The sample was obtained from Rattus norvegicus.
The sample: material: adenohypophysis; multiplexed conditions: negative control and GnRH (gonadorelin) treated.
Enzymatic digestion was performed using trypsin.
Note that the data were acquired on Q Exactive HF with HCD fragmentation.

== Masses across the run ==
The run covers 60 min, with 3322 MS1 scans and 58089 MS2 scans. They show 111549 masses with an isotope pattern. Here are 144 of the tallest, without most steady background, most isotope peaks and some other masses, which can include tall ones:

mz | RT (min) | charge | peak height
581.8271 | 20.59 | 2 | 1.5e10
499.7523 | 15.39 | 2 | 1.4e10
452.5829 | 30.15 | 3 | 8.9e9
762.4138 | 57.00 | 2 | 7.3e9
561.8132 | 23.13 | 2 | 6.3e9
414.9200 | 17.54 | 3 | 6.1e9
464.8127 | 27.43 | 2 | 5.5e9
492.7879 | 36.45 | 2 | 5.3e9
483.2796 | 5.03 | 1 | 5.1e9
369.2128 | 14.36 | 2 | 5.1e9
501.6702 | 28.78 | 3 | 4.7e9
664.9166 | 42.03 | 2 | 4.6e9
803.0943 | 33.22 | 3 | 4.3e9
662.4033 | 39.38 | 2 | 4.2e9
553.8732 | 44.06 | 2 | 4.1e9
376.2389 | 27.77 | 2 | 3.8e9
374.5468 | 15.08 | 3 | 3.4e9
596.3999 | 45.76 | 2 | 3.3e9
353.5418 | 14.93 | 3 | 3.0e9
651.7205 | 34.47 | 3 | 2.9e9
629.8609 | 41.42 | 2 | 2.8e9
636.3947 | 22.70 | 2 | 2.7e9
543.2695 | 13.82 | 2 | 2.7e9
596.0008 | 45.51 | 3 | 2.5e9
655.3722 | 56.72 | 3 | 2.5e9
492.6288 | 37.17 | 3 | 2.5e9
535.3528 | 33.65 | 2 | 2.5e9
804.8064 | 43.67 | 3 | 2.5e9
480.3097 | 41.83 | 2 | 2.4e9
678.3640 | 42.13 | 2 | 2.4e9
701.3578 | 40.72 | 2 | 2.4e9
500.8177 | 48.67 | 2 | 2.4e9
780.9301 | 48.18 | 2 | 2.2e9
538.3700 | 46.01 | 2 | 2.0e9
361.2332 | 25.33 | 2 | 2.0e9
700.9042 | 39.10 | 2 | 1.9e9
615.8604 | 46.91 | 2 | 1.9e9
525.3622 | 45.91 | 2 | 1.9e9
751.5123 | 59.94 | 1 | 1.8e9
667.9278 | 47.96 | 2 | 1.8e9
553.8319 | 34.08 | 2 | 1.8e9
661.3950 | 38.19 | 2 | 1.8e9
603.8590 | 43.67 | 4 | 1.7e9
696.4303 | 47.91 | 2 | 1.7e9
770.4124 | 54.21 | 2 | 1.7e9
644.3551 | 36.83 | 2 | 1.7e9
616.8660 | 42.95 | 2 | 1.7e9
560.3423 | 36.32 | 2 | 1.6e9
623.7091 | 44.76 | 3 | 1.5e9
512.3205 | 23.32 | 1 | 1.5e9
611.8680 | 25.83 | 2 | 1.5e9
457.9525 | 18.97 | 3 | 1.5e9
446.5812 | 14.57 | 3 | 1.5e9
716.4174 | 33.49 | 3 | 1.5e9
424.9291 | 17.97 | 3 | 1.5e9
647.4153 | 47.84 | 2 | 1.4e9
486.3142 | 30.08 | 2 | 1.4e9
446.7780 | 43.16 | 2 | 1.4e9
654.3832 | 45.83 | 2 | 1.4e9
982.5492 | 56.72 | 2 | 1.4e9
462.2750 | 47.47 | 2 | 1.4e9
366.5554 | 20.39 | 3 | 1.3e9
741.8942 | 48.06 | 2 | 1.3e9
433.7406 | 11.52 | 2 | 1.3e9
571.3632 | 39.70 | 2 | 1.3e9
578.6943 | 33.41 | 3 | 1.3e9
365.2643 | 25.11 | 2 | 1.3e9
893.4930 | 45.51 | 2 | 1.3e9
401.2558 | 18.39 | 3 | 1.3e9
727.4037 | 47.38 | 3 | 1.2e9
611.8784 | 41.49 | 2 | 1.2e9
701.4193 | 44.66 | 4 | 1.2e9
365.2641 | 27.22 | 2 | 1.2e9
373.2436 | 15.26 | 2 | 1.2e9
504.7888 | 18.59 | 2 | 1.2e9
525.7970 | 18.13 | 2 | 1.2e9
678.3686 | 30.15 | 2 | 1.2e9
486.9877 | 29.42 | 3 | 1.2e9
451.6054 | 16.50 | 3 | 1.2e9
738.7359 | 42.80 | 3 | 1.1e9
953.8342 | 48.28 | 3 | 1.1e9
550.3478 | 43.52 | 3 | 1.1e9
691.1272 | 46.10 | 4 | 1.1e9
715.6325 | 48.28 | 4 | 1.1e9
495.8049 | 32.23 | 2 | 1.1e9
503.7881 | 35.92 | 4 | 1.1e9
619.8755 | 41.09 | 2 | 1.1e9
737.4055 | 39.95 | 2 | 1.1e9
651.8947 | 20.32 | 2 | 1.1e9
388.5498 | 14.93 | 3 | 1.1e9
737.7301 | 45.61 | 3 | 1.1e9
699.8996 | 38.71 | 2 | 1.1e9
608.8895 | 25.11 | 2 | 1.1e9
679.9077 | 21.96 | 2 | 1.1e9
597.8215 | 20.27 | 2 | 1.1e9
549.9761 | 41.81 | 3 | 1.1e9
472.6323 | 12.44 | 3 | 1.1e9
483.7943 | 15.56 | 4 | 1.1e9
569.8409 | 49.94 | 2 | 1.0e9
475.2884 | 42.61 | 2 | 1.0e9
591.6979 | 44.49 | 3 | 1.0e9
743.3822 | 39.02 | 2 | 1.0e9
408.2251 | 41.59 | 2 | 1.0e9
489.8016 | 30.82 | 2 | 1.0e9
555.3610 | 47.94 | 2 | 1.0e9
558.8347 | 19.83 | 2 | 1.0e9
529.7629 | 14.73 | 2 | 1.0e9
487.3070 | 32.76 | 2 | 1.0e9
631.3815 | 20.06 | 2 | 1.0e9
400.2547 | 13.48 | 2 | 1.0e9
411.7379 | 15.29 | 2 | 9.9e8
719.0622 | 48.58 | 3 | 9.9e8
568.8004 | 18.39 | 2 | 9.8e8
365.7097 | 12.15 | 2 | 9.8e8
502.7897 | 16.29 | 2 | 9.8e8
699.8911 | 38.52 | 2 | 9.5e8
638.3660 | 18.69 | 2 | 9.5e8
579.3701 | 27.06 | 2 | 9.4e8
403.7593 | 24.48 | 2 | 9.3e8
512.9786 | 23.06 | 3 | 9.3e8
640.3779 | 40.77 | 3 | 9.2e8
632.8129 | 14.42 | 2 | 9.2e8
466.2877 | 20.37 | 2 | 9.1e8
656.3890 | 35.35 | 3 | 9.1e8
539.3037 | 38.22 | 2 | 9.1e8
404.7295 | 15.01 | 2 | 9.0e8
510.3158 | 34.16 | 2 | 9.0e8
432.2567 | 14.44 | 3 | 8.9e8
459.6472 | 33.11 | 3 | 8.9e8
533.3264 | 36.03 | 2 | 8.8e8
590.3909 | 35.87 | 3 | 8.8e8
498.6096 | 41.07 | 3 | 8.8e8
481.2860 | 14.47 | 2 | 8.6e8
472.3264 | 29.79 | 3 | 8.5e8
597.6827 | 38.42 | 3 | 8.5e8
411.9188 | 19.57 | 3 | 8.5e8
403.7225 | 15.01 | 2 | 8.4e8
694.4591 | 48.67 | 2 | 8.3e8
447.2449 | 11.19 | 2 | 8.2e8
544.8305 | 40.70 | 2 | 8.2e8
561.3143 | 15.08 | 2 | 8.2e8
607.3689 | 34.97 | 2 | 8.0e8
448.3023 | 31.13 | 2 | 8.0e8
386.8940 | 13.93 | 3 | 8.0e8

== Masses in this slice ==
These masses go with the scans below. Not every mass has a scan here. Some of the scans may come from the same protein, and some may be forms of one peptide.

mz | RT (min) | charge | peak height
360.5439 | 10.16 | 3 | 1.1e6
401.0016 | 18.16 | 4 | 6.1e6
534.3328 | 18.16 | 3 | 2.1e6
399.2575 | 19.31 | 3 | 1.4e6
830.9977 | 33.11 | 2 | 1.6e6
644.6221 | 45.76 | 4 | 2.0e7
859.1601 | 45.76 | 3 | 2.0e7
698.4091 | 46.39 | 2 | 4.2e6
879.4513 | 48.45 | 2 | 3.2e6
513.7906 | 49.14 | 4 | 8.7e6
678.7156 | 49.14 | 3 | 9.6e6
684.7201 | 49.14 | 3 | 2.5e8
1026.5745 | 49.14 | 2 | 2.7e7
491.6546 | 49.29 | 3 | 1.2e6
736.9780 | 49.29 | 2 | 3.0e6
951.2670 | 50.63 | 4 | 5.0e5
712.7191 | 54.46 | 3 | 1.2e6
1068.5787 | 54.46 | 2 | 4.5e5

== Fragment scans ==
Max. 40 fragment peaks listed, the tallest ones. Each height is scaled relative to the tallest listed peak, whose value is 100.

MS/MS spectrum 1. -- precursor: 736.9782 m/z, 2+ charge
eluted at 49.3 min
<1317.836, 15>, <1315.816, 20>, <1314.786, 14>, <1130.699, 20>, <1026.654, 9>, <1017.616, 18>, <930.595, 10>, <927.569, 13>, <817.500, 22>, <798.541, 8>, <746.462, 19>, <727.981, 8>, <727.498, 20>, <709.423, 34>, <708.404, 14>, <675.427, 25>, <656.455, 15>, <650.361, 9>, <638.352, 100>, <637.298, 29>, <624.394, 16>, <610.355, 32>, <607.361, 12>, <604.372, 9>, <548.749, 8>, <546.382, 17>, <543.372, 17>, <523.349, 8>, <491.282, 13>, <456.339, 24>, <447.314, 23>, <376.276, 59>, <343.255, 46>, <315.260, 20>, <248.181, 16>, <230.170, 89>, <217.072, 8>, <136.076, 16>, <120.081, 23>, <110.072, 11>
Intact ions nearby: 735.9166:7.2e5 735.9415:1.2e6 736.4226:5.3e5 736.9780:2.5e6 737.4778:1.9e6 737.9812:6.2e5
Possible peptides:
1) [TMT6plex]-ILSLAAEVAK[TMT6plex] (prob. 99%)
Annotated peaks: intact tag 230.17, a1 315.26, b1 343.26, y1 376.28, y2 447.31, b2 456.34, b3 543.37, y3 546.38, b4 656.46, y4 675.43, b5 727.50, y5 746.46, y6 817.50, b7 927.57, y8 1017.62, y9 1130.70

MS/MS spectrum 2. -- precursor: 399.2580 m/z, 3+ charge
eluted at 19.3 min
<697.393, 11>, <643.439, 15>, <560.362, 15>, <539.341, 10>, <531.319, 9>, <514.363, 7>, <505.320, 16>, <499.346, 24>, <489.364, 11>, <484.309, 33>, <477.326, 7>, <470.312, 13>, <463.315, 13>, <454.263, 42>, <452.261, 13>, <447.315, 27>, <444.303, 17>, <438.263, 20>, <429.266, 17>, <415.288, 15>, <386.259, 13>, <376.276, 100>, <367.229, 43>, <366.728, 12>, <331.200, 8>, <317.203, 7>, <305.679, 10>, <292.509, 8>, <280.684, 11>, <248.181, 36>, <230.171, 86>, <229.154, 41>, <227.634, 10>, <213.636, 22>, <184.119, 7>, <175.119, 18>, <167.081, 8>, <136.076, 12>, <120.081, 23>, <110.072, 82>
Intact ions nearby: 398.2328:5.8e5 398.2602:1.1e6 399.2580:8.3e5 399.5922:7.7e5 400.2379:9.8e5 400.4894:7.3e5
Possible peptides:
1) [TMT6plex]-VGIHPSK[TMT6plex] (prob. 95%)
Annotated peaks: immonium H 110.07, intact tag 230.17, y3^2 280.68, b5^2 367.23, y1 376.28, b2 386.26, y2 463.32, b3 499.35, y3 560.36

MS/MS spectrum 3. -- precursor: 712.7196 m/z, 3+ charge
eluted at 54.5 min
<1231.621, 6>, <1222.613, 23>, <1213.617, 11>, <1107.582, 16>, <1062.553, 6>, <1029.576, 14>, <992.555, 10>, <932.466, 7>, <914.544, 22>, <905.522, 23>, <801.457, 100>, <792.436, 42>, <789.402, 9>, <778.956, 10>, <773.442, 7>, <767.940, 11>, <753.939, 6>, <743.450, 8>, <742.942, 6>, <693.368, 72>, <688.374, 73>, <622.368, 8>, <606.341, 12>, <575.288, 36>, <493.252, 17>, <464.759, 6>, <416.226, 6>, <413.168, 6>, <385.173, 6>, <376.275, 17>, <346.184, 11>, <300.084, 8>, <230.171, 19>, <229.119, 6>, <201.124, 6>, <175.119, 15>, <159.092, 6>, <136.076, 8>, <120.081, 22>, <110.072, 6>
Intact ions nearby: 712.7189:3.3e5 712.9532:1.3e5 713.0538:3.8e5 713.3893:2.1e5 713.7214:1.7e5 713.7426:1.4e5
Possible peptides:
1) [TMT6plex]-ETDLLLDDSLVSLFGNR (prob. 99%)
Annotated peaks: immonium F 120.08, y1 175.12, SL internal 201.12, DL internal 229.12, intact tag 230.17, y3 346.18, y4 493.25, b3 575.29, y5 606.34, b4 688.37, y6 693.37, y7 792.44, b5 801.46, y8 905.52, b6 914.54, y9 992.56, b7 1029.58, y10 1107.58, b9-18 1213.62, y11 1222.61, b9 1231.62

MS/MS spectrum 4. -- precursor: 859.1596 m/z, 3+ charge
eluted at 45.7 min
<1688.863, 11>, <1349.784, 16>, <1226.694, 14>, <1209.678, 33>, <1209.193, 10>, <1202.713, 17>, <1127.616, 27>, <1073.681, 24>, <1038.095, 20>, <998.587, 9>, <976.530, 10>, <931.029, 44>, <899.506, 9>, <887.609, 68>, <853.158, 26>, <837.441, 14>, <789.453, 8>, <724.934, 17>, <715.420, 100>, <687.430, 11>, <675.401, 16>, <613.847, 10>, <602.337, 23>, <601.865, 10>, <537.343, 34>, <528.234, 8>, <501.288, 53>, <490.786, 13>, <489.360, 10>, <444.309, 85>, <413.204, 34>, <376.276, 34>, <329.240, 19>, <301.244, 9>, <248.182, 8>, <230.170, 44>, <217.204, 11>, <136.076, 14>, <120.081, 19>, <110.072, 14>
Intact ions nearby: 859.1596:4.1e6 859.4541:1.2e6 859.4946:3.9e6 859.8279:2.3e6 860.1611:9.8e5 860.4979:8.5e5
Possible peptides:
1) [TMT6plex]-VGDTIPSVEVFEGEPGK[TMT6plex]K[TMT6plex] (prob. 99%)
Annotated peaks: immonium F 120.08, intact tag 230.17, a1 301.24, b1 329.24, y1 376.28, PSVE internal 413.20, y4^2 444.31, b3 501.29, y6^2 537.34, y7^2 601.87, b4 602.34, y8^2 675.40, a5 687.43, b5 715.42, y9^2 724.93, y10^2 789.45, p-18^3 853.16, y4 887.61, b7 899.51, y13^2 931.03, y15^2 1038.10, y6 1073.68, b9 1127.62, y7 1202.71, b10 1226.69, y8 1349.78, b14 1688.86

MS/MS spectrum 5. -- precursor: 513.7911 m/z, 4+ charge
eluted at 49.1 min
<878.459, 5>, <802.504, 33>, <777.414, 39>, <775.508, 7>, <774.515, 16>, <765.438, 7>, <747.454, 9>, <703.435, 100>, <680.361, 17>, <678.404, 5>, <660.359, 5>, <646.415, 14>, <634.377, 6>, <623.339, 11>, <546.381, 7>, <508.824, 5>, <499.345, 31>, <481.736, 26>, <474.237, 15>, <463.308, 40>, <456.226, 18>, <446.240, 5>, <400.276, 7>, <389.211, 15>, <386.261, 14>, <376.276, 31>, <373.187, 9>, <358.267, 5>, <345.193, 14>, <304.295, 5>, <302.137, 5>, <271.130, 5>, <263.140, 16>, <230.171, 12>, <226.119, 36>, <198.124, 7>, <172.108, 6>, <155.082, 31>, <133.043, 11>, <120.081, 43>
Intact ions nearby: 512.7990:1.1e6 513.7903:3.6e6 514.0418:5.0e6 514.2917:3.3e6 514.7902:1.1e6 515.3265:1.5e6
Possible peptides:
1) [TMT6plex]-GVLFGVPGAFTPGC[Carbamidomethyl]SK[TMT6plex] (prob. 99%)
Annotated peaks: immonium F 120.08, immonium C(cam) 133.04, PG internal 155.08, PGA internal 226.12, intact tag 230.17, a2 358.27, PGAF internal 373.19, y1 376.28, b2 386.26, y5^2 389.21, y2 463.31, PGAFT internal 474.24, b3 499.35, y3 623.34, b4 646.42, y4 680.36, b5 703.44, y5 777.41, b6 802.50, y6 878.46

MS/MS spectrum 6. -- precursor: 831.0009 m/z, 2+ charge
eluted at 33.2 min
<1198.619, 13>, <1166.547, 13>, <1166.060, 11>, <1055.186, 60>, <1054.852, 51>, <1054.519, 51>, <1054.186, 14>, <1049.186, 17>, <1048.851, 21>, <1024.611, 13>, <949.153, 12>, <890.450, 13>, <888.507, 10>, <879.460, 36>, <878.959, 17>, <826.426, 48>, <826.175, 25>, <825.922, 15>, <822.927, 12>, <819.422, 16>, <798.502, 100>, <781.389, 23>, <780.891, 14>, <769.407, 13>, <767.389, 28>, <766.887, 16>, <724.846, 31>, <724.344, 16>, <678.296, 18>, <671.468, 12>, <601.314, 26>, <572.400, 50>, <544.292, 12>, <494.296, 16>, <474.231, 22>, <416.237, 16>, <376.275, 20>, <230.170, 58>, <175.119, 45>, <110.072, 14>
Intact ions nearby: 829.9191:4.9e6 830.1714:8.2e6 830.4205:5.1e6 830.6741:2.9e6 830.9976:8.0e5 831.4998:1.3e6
Possible peptides:
1) [TMT6plex]-NM[Oxidation]VQTAVVPVK[TMT6plex] as its M+1 isotope (prob. 60%)
Annotated peaks: intact tag 230.17, y1 376.28, b2-17 474.23, y3 572.40, y4 671.47, p-64^2 798.50, b5 819.42, b6 890.45

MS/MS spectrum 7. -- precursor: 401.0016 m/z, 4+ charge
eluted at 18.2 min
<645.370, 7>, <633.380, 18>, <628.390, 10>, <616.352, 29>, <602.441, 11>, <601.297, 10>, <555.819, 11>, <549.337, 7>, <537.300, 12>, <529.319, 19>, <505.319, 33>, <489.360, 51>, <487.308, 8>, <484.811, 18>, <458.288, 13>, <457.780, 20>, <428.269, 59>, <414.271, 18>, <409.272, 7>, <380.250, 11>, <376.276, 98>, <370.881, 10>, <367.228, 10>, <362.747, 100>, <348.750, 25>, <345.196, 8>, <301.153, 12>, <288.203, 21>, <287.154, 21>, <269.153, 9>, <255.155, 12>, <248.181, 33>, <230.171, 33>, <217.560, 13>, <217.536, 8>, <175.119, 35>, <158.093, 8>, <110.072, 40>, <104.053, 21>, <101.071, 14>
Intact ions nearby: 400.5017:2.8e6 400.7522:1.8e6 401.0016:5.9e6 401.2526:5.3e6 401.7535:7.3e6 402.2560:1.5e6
Possible peptides:
1) [TMT6plex]-K[TMT6plex]HMLQEK[TMT6plex] (prob. 99%)
Annotated peaks: immonium Q 101.07, immonium M 104.05, immonium H 110.07, intact tag 230.17, b2^2 362.75, y1 376.28, b3^2 428.27, b4^2 484.81, y2-18 487.31, y2 505.32, y3-17 616.35, y3 633.38

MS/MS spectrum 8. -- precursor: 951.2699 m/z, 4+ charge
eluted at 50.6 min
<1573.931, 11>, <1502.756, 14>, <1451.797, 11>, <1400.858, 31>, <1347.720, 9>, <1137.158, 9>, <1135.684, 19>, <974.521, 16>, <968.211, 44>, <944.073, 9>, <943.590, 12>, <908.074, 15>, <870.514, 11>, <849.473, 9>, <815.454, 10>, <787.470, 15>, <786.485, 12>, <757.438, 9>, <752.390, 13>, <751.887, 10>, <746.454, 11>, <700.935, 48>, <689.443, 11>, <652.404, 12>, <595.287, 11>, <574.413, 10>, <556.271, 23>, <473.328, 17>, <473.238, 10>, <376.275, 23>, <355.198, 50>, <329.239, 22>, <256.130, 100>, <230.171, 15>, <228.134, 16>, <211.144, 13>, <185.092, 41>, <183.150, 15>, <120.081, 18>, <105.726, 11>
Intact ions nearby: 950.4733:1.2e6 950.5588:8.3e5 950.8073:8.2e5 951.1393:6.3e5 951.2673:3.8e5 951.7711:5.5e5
Possible peptides:
1) [Acetyl]-AAAVNSGSSLPLFDC[Carbamidomethyl]PTWAGK[TMT6plex]PPPGLHLDVVK[TMT6plex] (prob. 90%)
Annotated peaks: immonium F 120.08, LP-28 internal 183.15, b2 185.09, LP internal 211.14, a3 228.13, intact tag 230.17, b3 256.13, b4 355.20, y1 376.28, PLFD internal 473.24, b6 556.27, y3 574.41, b7-18 595.29, y10^2 652.40, y4 689.44, y11^2 700.94, y17^3 757.44, y13^2 908.07, y14^2 943.59, y22^3 968.21, y17^2 1135.68, y11 1400.86, y22^2 1451.80

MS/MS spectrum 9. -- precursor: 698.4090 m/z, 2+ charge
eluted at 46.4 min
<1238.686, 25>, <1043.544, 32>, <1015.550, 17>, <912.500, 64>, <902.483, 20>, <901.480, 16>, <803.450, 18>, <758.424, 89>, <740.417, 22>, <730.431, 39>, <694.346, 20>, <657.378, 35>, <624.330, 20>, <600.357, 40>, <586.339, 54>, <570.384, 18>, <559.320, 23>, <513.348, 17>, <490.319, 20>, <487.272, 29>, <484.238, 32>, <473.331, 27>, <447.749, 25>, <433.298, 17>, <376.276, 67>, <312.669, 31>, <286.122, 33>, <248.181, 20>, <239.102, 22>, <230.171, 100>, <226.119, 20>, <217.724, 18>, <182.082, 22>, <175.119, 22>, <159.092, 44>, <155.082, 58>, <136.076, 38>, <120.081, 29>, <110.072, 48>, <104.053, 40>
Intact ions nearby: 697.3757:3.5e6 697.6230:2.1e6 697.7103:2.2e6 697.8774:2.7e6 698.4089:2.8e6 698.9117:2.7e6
Possible peptides:
1) [TMT6plex]-FAMDVIGGK[TMT6plex] (prob. 90%)
Annotated peaks: immonium M 104.05, immonium F 120.08, intact tag 230.17, y1 376.28, y2 433.30, y3 490.32, b4 694.35

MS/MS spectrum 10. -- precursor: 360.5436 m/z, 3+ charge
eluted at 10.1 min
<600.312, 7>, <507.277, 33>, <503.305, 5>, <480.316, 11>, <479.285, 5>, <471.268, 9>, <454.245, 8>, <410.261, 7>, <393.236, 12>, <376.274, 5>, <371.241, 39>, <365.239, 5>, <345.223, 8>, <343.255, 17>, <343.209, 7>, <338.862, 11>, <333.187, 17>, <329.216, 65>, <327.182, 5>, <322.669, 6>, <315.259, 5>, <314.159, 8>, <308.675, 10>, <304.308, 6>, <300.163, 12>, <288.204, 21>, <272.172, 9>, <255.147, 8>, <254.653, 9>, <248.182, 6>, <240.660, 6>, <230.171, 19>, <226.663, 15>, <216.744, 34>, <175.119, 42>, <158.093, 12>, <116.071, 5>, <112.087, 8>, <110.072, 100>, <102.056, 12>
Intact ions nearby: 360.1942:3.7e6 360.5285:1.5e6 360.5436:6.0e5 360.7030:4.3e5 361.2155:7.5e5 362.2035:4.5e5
Possible peptides:
1) [TMT6plex]-LHEQAPR (prob. 99%)
Annotated peaks: immonium E 102.06, immonium H 110.07, immonium R-17 112.09, y1-17 158.09, y1 175.12, intact tag 230.17, b2^2 240.66, y2-17 255.15, y2 272.17, a1 315.26, y3 343.21, b1 343.26, y4-17 454.25, y4 471.27, b2 480.32, y5 600.31

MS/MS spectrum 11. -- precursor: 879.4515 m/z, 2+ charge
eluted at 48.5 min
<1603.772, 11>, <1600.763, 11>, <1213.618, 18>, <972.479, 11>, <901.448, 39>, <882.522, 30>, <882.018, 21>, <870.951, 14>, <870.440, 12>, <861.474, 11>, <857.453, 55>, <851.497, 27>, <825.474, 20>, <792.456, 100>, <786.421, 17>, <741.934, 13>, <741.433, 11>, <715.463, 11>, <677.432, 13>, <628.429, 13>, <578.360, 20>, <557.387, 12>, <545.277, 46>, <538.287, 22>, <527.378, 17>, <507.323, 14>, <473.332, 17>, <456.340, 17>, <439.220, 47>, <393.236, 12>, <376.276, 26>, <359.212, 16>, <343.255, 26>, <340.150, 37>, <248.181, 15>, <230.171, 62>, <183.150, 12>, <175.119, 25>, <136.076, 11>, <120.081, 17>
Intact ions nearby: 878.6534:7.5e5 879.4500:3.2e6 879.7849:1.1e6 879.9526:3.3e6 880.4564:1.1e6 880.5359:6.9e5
Possible peptides:
1) [TMT6plex]-EADIQN[Deamidated]FTSFISR (prob. 80%)
Annotated peaks: immonium F 120.08, y1 175.12, intact tag 230.17, b1 359.21, b3 545.28, b5 786.42, y7 857.45, p-18^2 870.44, b6 901.45, y8 972.48, y10 1213.62

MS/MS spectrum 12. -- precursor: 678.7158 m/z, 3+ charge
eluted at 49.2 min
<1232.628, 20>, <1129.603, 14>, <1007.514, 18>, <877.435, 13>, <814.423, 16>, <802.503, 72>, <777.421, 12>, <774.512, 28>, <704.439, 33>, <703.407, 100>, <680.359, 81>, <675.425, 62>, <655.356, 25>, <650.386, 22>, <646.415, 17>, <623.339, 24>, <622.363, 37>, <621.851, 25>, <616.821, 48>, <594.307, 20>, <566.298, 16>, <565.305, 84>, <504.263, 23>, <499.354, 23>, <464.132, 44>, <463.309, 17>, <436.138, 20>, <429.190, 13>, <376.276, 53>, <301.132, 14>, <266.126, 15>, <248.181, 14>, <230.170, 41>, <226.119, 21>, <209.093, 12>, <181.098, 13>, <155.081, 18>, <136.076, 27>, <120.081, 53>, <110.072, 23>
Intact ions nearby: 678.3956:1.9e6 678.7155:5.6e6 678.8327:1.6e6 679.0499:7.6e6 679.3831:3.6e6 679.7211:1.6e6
Against scan 5, this peptide measures about 18.01 Da lighter. Recurring here: that scan's b4, b6, y1, y2, y3, y4 and y5.
Possible peptides:
1) [TMT6plex]-GVLFGVPGAFT[Dehydrated]PGC[Carbamidomethyl]SK[TMT6plex] (prob. 85%)
Annotated peaks: immonium F 120.08, PGA internal 226.12, intact tag 230.17, y1 376.28, y2 463.31, y7^2 504.26, y10^2 616.82, y3 623.34, b4 646.42, y4 680.36, a6 774.51, y5 777.42, b6 802.50, y7 1007.51, y10 1232.63

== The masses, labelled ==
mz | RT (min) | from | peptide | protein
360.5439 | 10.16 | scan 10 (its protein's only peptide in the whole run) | [TMT6plex]-LHEQAPR | St6galnac4 (rests on one peptide)
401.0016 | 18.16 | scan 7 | [TMT6plex]-K[TMT6plex]HMLQEK[TMT6plex] | Ptpn23
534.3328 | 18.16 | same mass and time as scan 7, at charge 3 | [TMT6plex]-K[TMT6plex]HMLQEK[TMT6plex] | Ptpn23
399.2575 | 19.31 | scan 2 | [TMT6plex]-VGIHPSK[TMT6plex] | Rpl26-ps9
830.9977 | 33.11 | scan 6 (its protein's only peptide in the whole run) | [TMT6plex]-NM[Oxidation]VQTAVVPVK[TMT6plex] as its M+1 isotope (uncertain) | Ppp1r8, if the peptide is right (rests on one peptide)
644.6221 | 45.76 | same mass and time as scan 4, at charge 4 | [TMT6plex]-VGDTIPSVEVFEGEPGK[TMT6plex]K[TMT6plex] | Prdx5
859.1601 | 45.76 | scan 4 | [TMT6plex]-VGDTIPSVEVFEGEPGK[TMT6plex]K[TMT6plex] | Prdx5
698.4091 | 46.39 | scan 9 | [TMT6plex]-FAMDVIGGK[TMT6plex] | Ptpn23
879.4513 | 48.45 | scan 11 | [TMT6plex]-EADIQN[Deamidated]FTSFISR (uncertain) | Eci1, if the peptide is right
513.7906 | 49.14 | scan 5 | [TMT6plex]-GVLFGVPGAFTPGC[Carbamidomethyl]SK[TMT6plex] | Prdx5
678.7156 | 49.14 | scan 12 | [TMT6plex]-GVLFGVPGAFT[Dehydrated]PGC[Carbamidomethyl]SK[TMT6plex] | Prdx5
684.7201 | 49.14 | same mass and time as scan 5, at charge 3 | [TMT6plex]-GVLFGVPGAFTPGC[Carbamidomethyl]SK[TMT6plex] | Prdx5
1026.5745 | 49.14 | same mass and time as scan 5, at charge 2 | [TMT6plex]-GVLFGVPGAFTPGC[Carbamidomethyl]SK[TMT6plex] | Prdx5
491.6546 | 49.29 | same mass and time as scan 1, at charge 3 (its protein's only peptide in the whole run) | [TMT6plex]-ILSLAAEVAK[TMT6plex] | Iqcb1 (rests on one peptide)
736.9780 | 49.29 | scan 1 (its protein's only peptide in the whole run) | [TMT6plex]-ILSLAAEVAK[TMT6plex] | Iqcb1 (rests on one peptide)
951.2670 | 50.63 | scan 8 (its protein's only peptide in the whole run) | [Acetyl]-AAAVNSGSSLPLFDC[Carbamidomethyl]PTWAGK[TMT6plex]PPPGLHLDVVK[TMT6plex] | Ppp1r8 (rests on one peptide)
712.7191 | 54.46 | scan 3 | [TMT6plex]-ETDLLLDDSLVSLFGNR | Prdx5
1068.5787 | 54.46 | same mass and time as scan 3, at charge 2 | [TMT6plex]-ETDLLLDDSLVSLFGNR | Prdx5

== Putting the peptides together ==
- Scans 3, 4, 5 and 12: 3 peptides of Peroxiredoxin-5, mitochondrial (Prdx5, Q9R063). These scans cover residues 57-74, 86-101 and 159-175 of its 213 residues.
- Scans 7 and 9: 2 peptides of Tyrosine-protein phosphatase non-receptor type 23 (Ptpn23, O88902). These scans cover residues 125-133 and 1296-1302 of its 1499 residues.